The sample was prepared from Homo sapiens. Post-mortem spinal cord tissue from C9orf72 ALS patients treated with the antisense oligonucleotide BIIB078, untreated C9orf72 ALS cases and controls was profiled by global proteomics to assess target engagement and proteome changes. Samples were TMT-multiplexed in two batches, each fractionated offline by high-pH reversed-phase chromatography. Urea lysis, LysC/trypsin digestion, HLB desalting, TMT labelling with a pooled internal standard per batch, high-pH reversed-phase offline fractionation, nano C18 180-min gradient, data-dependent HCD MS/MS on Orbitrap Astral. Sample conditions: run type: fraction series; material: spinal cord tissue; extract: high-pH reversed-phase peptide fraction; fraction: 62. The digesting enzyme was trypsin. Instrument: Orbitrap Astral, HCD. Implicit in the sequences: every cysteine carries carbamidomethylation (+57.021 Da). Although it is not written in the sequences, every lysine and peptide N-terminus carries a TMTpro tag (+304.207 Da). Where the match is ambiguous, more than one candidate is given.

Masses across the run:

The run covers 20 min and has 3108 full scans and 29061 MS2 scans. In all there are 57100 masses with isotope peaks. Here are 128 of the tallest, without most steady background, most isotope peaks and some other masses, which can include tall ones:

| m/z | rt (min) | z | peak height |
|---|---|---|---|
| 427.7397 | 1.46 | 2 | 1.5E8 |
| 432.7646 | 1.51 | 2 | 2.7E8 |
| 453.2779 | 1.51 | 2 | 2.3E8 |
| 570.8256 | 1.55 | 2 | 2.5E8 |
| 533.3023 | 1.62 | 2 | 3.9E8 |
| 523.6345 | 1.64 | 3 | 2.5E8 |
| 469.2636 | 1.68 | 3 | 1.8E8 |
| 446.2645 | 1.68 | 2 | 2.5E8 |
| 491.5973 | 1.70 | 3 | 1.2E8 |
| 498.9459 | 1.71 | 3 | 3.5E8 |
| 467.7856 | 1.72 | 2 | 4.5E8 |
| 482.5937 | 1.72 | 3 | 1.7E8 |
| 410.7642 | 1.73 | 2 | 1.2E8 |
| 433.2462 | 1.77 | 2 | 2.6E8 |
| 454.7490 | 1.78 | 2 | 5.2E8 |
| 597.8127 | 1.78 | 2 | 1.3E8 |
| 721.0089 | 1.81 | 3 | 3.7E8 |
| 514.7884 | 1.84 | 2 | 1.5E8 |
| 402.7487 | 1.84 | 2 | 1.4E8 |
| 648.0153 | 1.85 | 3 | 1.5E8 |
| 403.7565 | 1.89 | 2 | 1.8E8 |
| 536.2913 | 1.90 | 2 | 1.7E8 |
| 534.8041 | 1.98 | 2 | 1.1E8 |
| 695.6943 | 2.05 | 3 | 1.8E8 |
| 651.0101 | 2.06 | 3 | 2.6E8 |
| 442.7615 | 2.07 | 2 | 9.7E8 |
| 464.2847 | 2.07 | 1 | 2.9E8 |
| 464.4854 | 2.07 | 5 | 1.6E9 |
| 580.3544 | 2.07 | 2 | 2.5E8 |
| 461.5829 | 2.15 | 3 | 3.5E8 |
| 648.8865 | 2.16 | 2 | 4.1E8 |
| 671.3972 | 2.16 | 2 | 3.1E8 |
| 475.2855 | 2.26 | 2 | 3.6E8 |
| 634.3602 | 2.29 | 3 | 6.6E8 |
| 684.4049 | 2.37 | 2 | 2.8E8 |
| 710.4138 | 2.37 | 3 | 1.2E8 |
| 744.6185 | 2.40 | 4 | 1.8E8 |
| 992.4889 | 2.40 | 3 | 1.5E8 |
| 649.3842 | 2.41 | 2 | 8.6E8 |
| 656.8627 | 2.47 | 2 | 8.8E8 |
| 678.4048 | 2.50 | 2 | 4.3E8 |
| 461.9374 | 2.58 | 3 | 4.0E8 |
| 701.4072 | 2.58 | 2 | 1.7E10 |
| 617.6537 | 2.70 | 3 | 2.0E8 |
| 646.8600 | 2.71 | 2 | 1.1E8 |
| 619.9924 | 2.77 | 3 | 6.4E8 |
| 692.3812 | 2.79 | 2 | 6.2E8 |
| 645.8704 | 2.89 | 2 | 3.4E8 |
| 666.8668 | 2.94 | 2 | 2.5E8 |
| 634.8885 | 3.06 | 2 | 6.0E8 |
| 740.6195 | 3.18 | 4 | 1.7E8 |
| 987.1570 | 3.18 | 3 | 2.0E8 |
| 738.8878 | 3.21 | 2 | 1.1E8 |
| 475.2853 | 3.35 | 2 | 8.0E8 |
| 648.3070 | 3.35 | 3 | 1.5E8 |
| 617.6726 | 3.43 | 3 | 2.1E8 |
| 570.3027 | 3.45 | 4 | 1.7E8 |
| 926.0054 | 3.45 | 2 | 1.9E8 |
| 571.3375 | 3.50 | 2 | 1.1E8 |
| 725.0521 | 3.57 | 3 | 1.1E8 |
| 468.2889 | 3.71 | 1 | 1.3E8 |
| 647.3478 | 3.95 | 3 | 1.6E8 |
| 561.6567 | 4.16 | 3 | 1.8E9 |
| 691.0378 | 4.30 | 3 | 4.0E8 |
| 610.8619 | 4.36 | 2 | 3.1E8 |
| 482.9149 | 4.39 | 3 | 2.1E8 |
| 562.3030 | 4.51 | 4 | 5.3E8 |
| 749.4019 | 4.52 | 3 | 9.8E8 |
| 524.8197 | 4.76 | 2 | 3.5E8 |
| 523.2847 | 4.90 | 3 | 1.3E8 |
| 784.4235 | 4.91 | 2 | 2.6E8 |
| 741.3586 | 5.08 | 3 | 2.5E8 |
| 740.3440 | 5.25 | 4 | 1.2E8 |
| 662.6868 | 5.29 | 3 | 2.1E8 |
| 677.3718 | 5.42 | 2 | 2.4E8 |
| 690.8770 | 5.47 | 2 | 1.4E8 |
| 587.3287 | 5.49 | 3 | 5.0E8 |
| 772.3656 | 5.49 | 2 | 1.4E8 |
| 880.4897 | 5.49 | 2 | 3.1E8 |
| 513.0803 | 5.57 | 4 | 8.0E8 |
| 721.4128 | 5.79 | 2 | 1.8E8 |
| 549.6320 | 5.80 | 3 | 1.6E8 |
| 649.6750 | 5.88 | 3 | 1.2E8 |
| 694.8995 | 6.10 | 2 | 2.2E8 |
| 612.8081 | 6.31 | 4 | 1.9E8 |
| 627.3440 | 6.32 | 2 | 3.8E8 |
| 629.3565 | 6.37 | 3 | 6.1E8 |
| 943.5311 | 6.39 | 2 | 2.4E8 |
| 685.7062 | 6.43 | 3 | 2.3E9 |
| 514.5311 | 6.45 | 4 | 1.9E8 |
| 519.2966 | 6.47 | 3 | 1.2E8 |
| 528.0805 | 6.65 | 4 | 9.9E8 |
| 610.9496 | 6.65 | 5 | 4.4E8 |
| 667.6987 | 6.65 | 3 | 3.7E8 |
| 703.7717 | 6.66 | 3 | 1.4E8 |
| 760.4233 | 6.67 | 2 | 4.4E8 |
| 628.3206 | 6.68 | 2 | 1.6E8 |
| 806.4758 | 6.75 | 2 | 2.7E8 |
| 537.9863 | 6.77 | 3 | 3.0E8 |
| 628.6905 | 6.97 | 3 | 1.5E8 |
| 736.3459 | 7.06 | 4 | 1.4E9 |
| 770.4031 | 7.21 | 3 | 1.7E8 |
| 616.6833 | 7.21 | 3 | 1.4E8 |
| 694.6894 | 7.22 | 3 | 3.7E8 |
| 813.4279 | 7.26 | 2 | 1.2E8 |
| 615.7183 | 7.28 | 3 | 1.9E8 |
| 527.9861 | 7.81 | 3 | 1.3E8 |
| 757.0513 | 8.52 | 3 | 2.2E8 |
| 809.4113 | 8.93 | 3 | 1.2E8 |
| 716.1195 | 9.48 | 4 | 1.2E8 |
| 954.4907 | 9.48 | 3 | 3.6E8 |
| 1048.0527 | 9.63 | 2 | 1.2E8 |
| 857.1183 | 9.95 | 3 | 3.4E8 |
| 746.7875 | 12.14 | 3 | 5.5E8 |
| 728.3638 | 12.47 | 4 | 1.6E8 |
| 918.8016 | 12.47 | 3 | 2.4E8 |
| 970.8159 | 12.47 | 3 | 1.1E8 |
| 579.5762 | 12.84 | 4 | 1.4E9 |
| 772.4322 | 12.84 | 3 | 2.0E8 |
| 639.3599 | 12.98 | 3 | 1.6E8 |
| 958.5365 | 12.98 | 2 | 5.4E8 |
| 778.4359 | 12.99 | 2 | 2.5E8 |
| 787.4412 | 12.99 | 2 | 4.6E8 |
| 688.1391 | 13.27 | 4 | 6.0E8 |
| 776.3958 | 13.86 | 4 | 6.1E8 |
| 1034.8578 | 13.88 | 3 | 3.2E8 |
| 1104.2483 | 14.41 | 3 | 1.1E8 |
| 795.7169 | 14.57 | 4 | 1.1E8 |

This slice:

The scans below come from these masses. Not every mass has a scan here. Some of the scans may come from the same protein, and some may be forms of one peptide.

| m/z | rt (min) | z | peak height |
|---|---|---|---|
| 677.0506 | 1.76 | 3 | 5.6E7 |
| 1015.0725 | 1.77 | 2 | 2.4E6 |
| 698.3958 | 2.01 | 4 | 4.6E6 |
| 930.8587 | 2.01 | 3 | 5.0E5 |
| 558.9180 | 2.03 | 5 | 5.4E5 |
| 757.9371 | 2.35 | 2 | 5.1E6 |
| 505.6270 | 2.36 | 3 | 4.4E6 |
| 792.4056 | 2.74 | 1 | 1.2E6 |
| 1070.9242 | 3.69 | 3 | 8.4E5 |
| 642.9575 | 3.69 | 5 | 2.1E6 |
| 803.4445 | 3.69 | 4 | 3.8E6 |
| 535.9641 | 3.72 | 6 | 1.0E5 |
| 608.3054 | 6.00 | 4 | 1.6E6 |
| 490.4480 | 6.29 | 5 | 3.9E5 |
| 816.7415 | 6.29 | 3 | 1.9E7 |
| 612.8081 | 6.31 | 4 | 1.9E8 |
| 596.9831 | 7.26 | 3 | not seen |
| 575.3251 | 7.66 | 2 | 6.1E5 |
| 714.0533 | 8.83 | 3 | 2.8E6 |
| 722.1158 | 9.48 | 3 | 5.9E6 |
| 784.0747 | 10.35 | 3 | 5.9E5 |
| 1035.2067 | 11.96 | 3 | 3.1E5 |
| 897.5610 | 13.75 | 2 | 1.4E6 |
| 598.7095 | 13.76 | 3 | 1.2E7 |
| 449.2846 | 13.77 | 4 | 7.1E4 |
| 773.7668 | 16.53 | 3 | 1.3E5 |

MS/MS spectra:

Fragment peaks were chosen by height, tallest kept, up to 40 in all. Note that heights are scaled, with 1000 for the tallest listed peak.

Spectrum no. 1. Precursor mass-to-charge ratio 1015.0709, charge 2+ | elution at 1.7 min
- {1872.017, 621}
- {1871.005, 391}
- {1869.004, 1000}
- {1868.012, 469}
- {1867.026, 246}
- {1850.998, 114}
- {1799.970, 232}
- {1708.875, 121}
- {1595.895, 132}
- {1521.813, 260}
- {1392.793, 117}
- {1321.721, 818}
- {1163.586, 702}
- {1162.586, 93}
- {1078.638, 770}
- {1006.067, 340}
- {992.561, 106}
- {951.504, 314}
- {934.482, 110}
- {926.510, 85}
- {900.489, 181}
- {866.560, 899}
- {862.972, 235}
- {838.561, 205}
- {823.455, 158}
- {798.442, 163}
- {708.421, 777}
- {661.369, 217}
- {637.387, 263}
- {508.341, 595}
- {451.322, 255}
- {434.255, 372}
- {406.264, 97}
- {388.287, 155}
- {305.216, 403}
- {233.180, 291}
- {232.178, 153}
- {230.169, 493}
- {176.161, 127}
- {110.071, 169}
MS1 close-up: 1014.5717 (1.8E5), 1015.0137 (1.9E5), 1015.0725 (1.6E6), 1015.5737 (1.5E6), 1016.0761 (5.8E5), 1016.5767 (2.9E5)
Matched peaks: 451.322 [y1], 508.341 [y2], 637.387 [y3], 708.421 [y4], 823.455 [y5], 951.504 [y6], 1163.586 [y8], 1595.895 [y9], 798.442 [y9^2], 434.255 [b1], 866.560 [b2], 1078.638 [b4], 1321.721 [b6], 661.369 [b6^2], 1521.813 [b8], 934.482 [y6-17], 406.264 [a1], 838.561 [a2], 1006.067 [p-18^2], 305.216 [whole tag]
First choice: EKPDQDAEGK (confident)
Protein: Brain acid soluble protein 1 (BASP1, P80723)

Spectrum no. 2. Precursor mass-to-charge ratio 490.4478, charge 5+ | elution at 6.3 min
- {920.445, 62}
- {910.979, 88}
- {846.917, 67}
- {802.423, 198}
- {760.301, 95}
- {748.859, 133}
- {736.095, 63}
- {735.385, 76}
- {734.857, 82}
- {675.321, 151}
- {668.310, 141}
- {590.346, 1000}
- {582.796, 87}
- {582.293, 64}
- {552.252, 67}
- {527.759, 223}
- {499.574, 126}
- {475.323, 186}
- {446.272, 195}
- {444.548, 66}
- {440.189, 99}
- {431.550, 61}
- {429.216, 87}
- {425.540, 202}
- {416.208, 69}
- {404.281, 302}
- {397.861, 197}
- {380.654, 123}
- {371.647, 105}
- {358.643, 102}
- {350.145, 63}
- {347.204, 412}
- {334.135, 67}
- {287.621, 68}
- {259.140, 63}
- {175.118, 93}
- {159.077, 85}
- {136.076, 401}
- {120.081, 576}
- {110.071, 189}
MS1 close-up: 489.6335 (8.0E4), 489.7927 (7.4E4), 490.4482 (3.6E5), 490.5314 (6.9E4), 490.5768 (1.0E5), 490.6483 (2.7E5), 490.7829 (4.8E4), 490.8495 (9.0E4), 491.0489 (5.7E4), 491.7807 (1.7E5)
Matched peaks: 175.118 [y1], 347.204 [y3], 446.272 [y4], 404.281 [b1], 475.323 [b2], 590.346 [b3], 802.423 [b5], 527.759 [b7^2], 397.861 [b8^3], 431.550 [b9^3], 675.321 [b10^2], 748.859 [b11^2], 499.574 [b11^3], 920.445 [b14^2], 668.310 [b15^3], 259.140 [y2-17], 846.917 [b13-18^2], 159.077 [internal-TG], 350.145 [internal-PDH], 110.071 [immonium H], 120.081 [immonium F], 136.076 [immonium Y]
First choice: VADPDHDHTGFLTEYVATR (confident)
Protein: Mitogen-activated protein kinase 1 (MAPK1, P28482)

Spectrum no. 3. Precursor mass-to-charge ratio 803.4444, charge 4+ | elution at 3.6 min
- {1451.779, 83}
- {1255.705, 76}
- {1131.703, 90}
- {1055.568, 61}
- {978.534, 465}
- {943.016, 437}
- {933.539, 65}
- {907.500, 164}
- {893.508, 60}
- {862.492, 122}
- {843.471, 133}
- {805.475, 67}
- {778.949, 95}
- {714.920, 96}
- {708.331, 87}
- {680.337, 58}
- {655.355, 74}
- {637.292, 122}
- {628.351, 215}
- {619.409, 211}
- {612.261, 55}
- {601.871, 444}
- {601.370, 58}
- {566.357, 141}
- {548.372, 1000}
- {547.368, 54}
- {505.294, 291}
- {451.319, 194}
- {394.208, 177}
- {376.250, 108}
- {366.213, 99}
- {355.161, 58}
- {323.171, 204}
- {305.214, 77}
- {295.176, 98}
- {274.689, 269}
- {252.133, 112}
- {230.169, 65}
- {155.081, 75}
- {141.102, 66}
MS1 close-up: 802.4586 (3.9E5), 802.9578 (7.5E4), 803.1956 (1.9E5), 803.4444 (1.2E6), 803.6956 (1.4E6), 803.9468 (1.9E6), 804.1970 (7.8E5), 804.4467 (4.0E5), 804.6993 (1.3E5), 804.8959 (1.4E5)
Matched peaks: 451.319 [y1], 548.372 [y2], 274.689 [y2^2], 619.409 [y3], 805.475 [y5], 862.492 [y6], 933.539 [y7], 1255.705 [y11], 628.351 [y11^2], 376.250 [b1], 505.294 [b2], 1131.703 [b5], 566.357 [b5^2], 601.871 [b6^2], 714.920 [b8^2], 778.949 [b9^2], 843.471 [b10^2], 907.500 [b11^2], 943.016 [b12^2], 978.534 [b13^2], 1055.568 [b15^2], 366.213 [y4-17^2], 655.355 [y12-17^2], 155.081 [internal-PG], 252.133 [internal-PGP], 323.171 [internal-APGP], 355.161 [internal-PEQ], 394.208 [internal-PGPAA], 612.261 [internal-PEQEQ], 305.214 [whole tag]
First choice: AEPPKAPEQEQAAPGPAAGGEAPK (confident)
Protein: Brain acid soluble protein 1 (BASP1, P80723)

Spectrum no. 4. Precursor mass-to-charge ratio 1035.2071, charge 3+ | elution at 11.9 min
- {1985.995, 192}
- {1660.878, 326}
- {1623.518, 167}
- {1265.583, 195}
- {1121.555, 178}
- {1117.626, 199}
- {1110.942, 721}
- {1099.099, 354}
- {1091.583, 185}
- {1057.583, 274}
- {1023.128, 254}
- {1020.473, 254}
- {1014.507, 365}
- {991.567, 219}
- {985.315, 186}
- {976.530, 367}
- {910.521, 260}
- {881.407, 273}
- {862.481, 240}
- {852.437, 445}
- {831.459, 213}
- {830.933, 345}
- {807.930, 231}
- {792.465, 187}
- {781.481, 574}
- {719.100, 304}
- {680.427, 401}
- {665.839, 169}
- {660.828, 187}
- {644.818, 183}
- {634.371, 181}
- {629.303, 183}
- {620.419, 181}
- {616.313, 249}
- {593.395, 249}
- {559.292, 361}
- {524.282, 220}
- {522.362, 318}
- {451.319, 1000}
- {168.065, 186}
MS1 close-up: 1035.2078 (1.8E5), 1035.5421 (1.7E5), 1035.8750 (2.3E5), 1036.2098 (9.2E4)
Matched peaks: none made
First choice: no peptide assigned

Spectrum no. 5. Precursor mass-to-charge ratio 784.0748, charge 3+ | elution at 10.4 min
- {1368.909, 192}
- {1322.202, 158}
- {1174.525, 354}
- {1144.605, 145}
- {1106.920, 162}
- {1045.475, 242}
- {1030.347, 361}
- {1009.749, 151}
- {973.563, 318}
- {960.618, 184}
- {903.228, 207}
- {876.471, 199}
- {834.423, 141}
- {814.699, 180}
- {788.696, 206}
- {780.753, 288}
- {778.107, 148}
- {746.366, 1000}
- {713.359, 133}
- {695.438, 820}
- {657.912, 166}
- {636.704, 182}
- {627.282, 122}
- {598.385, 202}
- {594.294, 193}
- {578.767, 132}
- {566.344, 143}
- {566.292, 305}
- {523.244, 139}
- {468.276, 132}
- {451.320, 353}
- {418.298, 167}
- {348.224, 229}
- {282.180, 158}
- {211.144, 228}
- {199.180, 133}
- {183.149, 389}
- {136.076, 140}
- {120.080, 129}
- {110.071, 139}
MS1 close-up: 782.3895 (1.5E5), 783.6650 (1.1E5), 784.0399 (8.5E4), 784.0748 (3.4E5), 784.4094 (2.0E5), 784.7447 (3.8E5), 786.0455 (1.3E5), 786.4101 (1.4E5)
Matched peaks: 451.320 [y1], 598.385 [y2], 695.438 [y3], 348.224 [y3^2], 468.276 [b1], 746.366 [b3], 1045.475 [b6], 1174.525 [b7], 282.180 [internal-PIA], 120.080 [immonium F], 136.076 [immonium Y]
First choice: YYDPSDEPIAEAPFK (confident)
Protein: Mitogen-activated protein kinase 1 (MAPK1, P28482)

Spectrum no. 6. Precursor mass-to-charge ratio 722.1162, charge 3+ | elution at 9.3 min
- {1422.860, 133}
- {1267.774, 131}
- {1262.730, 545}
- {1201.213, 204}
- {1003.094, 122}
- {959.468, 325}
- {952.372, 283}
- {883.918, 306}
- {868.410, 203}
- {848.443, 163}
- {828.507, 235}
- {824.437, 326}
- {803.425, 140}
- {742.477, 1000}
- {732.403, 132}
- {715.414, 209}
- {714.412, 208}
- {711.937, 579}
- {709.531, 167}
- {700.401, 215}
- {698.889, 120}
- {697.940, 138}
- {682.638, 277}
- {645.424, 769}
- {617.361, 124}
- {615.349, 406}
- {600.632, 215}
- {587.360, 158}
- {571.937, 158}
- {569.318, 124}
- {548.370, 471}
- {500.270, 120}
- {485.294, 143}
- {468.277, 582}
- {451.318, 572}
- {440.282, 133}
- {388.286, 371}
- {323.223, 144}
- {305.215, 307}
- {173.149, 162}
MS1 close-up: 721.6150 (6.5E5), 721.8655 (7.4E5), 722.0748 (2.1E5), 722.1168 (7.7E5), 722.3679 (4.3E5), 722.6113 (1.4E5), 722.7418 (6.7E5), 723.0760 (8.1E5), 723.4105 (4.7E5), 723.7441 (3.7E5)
Matched peaks: 451.318 [y1], 548.370 [y2], 645.424 [y3], 742.477 [y4], 468.277 [b1], 615.349 [b2], 714.412 [b3], 1422.860 [b6], 711.937 [b6^2], 440.282 [a1], 305.215 [whole tag]
First choice: YFVLYKPPPK (confident)
Protein: Activating signal cointegrator 1 complex subunit 2 (ASCC2, Q9H1I8)

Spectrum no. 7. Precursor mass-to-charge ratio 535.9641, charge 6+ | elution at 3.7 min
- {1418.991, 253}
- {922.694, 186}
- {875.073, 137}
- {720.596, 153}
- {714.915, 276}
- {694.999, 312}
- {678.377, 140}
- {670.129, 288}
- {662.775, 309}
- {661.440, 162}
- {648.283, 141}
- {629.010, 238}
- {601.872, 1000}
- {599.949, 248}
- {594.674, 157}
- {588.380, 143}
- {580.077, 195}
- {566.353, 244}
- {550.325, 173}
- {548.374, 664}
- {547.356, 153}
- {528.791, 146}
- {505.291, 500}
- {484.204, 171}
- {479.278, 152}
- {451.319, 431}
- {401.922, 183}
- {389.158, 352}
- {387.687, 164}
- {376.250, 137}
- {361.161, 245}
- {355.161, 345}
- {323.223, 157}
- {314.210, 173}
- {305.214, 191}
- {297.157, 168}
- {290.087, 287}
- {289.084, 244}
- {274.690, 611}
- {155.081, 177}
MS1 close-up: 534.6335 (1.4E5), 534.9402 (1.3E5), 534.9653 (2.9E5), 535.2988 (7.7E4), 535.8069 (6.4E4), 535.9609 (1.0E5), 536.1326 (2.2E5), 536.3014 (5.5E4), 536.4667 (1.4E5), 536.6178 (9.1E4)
Same neutral mass as scan 3, in a different charge state and at about the same time. The peaks in common include that scan's b1, b2, b5^2, b6^2, b8^2, y1, y2 and y2^2.
Matched peaks: 451.319 [y1], 548.374 [y2], 274.690 [y2^2], 376.250 [b1], 505.291 [b2], 566.353 [b5^2], 601.872 [b6^2], 714.915 [b8^2], 297.157 [internal-AAPG], 355.161 [internal-PEQ], 484.204 [internal-PEQE], 305.214 [whole tag]
First choice: AEPPKAPEQEQAAPGPAAGGEAPK (probable)
Protein: Brain acid soluble protein 1 (BASP1, P80723)

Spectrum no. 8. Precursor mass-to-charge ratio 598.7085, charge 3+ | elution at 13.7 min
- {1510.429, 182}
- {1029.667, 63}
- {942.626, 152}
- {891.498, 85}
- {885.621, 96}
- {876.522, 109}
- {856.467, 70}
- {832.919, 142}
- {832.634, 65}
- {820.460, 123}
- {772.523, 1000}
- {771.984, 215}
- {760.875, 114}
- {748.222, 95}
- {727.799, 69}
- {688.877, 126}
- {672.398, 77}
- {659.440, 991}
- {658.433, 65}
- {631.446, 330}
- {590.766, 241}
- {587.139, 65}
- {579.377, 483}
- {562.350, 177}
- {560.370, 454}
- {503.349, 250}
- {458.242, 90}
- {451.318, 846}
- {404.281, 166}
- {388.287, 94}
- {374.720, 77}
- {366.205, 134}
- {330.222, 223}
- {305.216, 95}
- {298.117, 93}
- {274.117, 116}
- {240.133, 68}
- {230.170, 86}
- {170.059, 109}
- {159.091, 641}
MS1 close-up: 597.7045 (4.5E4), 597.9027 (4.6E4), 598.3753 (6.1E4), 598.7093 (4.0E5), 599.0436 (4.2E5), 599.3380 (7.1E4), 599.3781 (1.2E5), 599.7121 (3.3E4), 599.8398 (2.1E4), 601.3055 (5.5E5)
Matched peaks: 451.318 [y1], 579.377 [y2], 404.281 [b1], 503.349 [b2], 560.370 [b3], 659.440 [b4], 772.523 [b5], 942.626 [b7], 1029.667 [b8], 562.350 [y2-17], 374.720 [y3-17^2], 891.498 [y5-18], 631.446 [a4], 274.117 [internal-SW], 159.091 [immonium W]
First choice: VVGVLLGSWQK (confident)
Protein: 26S proteasome non-ATPase regulatory subunit 7 (PSMD7, P51665)

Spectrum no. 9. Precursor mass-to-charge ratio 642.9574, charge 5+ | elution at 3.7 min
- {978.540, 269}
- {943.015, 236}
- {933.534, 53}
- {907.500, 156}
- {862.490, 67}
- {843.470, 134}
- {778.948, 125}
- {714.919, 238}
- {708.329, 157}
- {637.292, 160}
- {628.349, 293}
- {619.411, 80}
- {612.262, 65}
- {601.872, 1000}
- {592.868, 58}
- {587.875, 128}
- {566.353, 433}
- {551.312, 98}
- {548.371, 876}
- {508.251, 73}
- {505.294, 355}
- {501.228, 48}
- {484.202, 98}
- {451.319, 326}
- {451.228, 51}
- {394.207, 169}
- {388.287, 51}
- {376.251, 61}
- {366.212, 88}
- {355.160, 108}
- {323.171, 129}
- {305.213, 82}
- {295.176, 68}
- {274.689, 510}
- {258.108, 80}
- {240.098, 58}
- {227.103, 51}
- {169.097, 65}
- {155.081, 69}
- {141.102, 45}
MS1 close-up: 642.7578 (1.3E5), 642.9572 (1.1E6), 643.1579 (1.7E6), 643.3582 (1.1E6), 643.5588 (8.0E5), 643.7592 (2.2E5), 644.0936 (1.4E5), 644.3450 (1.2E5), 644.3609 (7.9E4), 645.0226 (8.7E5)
The same neutral mass as scan 3, in a different charge state and at about the same time. Shared peaks include scan 3's b13^2, y1, y2, y2^2, y3, y6, y7 and y11^2.
Matched peaks: 451.319 [y1], 548.371 [y2], 274.689 [y2^2], 619.411 [y3], 862.490 [y6], 933.534 [y7], 551.312 [y9^2], 628.349 [y11^2], 376.251 [b1], 505.294 [b2], 566.353 [b5^2], 601.872 [b6^2], 714.919 [b8^2], 778.948 [b9^2], 843.470 [b10^2], 907.500 [b11^2], 943.015 [b12^2], 978.540 [b13^2], 366.212 [y4-17^2], 592.868 [b6-18^2], 141.102 [internal-AP-28], 155.081 [internal-PG], 169.097 [internal-AP], 227.103 [internal-EP], 240.098 [internal-EQ-18], 258.108 [internal-EQ], 323.171 [internal-APGP], 355.160 [internal-PEQ], 394.207 [internal-PGPAA], 451.228 [internal-PGPAAG], 484.202 [internal-PEQE], 612.262 [internal-PEQEQ], 305.213 [whole tag]
First choice: AEPPKAPEQEQAAPGPAAGGEAPK (confident)
Protein: Brain acid soluble protein 1 (BASP1, P80723)

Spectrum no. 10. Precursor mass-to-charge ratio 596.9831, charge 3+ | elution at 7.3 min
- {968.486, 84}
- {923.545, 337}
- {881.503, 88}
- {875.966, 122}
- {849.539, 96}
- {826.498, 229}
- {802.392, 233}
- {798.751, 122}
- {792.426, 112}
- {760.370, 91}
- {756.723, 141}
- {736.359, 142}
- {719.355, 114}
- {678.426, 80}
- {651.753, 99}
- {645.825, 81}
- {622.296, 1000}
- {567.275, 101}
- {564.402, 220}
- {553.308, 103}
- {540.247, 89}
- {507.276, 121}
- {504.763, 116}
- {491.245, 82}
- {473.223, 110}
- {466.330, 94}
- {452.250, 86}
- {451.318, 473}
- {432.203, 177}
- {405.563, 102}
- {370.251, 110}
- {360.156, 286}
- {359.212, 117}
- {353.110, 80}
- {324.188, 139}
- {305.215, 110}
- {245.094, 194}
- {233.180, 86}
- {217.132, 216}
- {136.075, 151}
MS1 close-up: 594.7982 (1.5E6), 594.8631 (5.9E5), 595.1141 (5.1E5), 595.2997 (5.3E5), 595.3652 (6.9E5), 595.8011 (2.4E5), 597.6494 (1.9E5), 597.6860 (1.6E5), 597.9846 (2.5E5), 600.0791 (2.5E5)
Matched peaks: 451.318 [y1], 564.402 [y2], 826.498 [y4], 923.545 [y5], 507.276 [b2], 622.296 [b3], 719.355 [b4], 802.392 [b5-64], 360.156 [internal-PFD], 305.215 [whole tag]
First choice: SDDPM(ox)PFDIK (confident)
Protein: Carbonyl reductase [NADPH] 3 (CBR3, O75828)

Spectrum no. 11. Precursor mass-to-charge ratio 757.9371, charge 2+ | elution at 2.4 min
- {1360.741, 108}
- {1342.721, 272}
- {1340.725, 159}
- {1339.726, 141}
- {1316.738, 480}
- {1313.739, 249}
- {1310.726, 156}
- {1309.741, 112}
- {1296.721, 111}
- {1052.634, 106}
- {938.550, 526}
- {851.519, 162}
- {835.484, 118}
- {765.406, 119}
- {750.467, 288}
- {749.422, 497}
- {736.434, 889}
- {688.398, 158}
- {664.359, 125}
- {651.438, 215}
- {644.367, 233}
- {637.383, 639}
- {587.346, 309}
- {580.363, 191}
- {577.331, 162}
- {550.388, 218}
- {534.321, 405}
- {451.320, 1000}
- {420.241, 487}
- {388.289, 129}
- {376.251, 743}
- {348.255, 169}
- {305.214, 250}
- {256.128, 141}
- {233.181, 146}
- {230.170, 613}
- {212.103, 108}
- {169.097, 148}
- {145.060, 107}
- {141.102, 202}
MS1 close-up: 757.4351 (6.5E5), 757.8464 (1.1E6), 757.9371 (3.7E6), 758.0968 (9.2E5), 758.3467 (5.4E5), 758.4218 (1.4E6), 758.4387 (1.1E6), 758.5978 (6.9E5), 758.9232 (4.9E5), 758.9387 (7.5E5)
Matched peaks: 451.320 [y1], 580.363 [y2], 637.383 [y3], 750.467 [y4], 851.519 [y5], 938.550 [y6], 420.241 [b1], 577.331 [b2], 664.359 [b3], 765.406 [b4], 749.422 [p-17^2], 305.214 [whole tag]
First choice: DR(cit)STLGEK (probable)
Protein: Cofilin-2 (CFL2, Q9Y281)

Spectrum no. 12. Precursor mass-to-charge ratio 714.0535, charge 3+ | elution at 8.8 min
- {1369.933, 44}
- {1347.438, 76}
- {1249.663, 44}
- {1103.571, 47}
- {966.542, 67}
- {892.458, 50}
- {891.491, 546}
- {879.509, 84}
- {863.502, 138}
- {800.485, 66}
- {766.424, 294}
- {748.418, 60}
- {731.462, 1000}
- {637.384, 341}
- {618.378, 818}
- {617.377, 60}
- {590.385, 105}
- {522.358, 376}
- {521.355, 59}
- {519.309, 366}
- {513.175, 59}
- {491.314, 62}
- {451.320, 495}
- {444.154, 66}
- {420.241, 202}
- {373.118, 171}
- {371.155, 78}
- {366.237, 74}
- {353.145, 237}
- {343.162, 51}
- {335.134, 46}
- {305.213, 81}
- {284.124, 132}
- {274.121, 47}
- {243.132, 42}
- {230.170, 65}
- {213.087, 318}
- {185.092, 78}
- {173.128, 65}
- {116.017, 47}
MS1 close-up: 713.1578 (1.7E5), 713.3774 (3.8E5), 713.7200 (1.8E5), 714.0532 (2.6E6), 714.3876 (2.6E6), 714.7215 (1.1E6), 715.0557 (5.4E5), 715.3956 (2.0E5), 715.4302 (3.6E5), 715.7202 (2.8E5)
Matched peaks: 451.320 [y1], 522.358 [y2], 637.384 [y3], 766.424 [y4], 879.509 [y5], 966.542 [y6], 1249.663 [y9], 420.241 [b1], 519.309 [b2], 618.378 [b3], 731.462 [b4], 891.491 [b5], 1103.571 [b7], 748.418 [y4-18], 491.314 [a2], 590.385 [a3], 863.502 [a5], 185.092 [internal-PD-28], 213.087 [internal-PD], 243.132 [internal-LE], 274.121 [internal-IC], 284.124 [internal-PDA], 371.155 [internal-PDAS], 373.118 [internal-CPD], 444.154 [internal-CPDA], 305.213 [whole tag]
First choice: DVVICPDASLEDAK (confident)
Protein: Parkinson disease protein 7 (PARK7, Q99497)

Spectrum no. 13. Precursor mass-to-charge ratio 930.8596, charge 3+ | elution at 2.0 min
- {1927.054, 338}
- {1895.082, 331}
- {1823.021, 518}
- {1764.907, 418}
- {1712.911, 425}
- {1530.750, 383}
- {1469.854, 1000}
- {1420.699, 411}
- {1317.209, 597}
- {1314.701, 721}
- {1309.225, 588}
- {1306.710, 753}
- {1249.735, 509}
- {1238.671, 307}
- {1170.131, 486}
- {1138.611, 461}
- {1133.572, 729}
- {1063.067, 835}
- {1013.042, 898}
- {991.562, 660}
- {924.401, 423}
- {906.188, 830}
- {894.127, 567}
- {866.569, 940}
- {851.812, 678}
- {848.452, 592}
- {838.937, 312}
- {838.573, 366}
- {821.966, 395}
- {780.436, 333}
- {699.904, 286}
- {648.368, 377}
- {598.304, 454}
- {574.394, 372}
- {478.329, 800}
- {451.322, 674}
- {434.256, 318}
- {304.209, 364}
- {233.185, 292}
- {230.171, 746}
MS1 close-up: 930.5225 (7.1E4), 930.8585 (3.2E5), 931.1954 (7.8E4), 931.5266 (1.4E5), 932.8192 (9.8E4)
Relative to scan 1, this peptide measures about 761.43 Da heavier. The peaks in common include that scan's b1, b2 and y1. Shifted by that mass: that scan's y4 to 1469.854 (y8 here), y6 to 1712.911 (y10 here).
Matched peaks: 451.322 [y1], 780.436 [y4], 699.904 [y7^2], 1469.854 [y8], 1712.911 [y10], 434.256 [b1], 866.569 [b2], 848.452 [y10-17^2], 838.573 [a2]
First choice: EKPDQDAEGKAEEK (confident)
Protein: Brain acid soluble protein 1 (BASP1, P80723)

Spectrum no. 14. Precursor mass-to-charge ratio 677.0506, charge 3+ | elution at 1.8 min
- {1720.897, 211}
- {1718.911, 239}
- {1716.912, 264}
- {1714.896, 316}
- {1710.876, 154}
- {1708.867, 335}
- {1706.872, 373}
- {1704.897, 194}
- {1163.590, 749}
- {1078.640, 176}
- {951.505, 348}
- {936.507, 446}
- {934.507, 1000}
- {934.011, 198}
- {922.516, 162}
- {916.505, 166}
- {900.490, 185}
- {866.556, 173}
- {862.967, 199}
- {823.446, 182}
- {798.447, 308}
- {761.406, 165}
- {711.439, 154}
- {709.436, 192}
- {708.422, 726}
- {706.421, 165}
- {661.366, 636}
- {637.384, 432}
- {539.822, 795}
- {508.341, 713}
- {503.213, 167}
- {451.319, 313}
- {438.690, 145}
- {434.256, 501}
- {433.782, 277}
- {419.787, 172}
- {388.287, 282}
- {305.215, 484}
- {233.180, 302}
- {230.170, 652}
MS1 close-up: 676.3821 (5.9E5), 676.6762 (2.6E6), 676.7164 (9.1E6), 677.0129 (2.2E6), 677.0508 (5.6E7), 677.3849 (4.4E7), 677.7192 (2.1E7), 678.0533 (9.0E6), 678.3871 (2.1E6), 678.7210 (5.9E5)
Same neutral mass as scan 1, in a different charge state and at about the same time. The peaks in common include scan 1's y1, y2, y3, y4, y5, y6, y8 and y9^2.
Matched peaks: 451.319 [y1], 508.341 [y2], 637.384 [y3], 708.422 [y4], 823.446 [y5], 951.505 [y6], 1163.590 [y8], 798.447 [y9^2], 434.256 [b1], 866.556 [b2], 433.782 [b2^2], 1078.640 [b4], 539.822 [b4^2], 661.366 [b6^2], 761.406 [b8^2], 305.215 [whole tag]
First choice: EKPDQDAEGK (confident)
Protein: Brain acid soluble protein 1 (BASP1, P80723)

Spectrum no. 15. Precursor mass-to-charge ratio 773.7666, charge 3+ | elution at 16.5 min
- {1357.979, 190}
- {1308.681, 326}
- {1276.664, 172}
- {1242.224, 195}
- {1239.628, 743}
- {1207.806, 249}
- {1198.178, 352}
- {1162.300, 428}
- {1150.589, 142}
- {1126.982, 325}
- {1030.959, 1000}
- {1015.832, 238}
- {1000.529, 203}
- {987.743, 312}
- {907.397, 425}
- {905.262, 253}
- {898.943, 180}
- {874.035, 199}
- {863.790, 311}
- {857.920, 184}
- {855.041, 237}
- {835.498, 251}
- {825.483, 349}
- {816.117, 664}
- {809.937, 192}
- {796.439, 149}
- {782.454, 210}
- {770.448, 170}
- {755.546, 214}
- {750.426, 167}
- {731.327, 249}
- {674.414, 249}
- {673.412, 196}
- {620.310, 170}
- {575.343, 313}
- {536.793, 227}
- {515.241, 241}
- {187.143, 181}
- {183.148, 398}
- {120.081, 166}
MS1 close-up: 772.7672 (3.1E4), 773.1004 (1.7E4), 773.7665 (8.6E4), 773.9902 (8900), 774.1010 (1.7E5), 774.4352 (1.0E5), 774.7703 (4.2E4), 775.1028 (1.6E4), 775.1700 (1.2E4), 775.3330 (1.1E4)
Matched peaks: none made
First choice: unassigned

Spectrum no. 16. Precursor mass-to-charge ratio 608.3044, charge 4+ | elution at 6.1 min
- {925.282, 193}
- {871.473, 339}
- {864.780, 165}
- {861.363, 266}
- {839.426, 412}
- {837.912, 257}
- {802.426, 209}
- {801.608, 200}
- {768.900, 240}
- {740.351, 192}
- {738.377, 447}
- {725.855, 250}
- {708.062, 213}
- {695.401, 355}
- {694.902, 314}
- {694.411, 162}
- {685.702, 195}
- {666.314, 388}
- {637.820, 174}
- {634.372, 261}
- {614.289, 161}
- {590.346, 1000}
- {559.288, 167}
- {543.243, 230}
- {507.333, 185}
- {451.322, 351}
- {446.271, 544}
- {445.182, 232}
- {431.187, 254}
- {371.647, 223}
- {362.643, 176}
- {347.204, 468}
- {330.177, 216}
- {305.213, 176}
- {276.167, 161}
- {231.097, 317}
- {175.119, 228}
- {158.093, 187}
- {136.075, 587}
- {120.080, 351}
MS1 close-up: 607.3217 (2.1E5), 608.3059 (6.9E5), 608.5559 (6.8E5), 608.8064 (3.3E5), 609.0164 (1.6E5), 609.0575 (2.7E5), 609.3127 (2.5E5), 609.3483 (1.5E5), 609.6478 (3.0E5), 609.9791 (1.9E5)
Against scan 2, the neutral mass is about 18.01 Da lighter. The peaks in common include scan 2's b3, b5, y1, y3 and y4. Shifted by that mass, divided by the ion's charge: that scan's b10^2 to 666.314.
Matched peaks: 175.119 [y1], 276.167 [y2], 347.204 [y3], 446.271 [y4], 738.377 [y6], 839.426 [y7], 614.289 [y16^3], 590.346 [b3], 802.426 [b5], 666.314 [b10^2], 158.093 [y1-17], 330.177 [y3-17], 837.912 [b13-18^2], 231.097 [internal-TE], 120.080 [immonium F], 136.075 [immonium Y], 305.213 [whole tag]
First choice: VADPDHDHT(-h2o)GFLTEYVATR (possible); VADPDHD(-h2o)HTGFLTEYVATR (unlikely)
The peaks do not settle the modification site.
Protein: Mitogen-activated protein kinase 1 (MAPK1, P28482)

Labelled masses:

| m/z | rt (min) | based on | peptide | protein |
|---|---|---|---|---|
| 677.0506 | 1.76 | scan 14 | EKPDQDAEGK | BASP1 |
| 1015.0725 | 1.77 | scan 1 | EKPDQDAEGK | BASP1 |
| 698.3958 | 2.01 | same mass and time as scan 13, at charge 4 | EKPDQDAEGKAEEK | BASP1 |
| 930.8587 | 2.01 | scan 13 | EKPDQDAEGKAEEK | BASP1 |
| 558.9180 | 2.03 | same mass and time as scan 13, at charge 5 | EKPDQDAEGKAEEK | BASP1 |
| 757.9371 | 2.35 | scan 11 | DR(cit)STLGEK | CFL2 |
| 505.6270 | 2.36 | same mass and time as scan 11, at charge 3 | DR(cit)STLGEK | CFL2 |
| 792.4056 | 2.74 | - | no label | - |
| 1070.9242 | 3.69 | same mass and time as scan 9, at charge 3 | AEPPKAPEQEQAAPGPAAGGEAPK | BASP1 |
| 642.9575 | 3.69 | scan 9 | AEPPKAPEQEQAAPGPAAGGEAPK | BASP1 |
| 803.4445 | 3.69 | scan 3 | AEPPKAPEQEQAAPGPAAGGEAPK | BASP1 |
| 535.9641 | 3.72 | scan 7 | AEPPKAPEQEQAAPGPAAGGEAPK | BASP1 |
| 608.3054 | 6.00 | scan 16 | VADPDHDHT(-h2o)GFLTEYVATR (site uncertain) | MAPK1 |
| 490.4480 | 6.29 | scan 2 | VADPDHDHTGFLTEYVATR | MAPK1 |
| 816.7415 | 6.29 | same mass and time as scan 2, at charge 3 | VADPDHDHTGFLTEYVATR | MAPK1 |
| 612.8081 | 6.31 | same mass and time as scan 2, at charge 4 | VADPDHDHTGFLTEYVATR | MAPK1 |
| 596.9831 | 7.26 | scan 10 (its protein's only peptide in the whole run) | SDDPM(ox)PFDIK | CBR3 (rests on one peptide) |
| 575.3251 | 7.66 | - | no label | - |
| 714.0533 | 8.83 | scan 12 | DVVICPDASLEDAK | PARK7 |
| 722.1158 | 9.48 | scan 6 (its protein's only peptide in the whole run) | YFVLYKPPPK | ASCC2 (rests on one peptide) |
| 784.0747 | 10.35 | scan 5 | YYDPSDEPIAEAPFK | MAPK1 |
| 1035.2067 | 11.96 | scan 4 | no label | - |
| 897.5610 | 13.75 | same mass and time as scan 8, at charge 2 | VVGVLLGSWQK | PSMD7 |
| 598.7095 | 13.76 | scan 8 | VVGVLLGSWQK | PSMD7 |
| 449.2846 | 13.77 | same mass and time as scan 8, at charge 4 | VVGVLLGSWQK | PSMD7 |
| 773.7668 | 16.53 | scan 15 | no label | - |

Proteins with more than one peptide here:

- Scans 1, 3, 7, 9, 13 and 14: 3 peptides of Brain acid soluble protein 1 (BASP1, P80723). These scans cover residues 56-69 and 98-121 of its 227 residues.
- Scans 2, 5 and 16: 2 peptides of Mitogen-activated protein kinase 1 (MAPK1, P28482). These scans cover residues 173-191 and 316-330 of its 360 residues.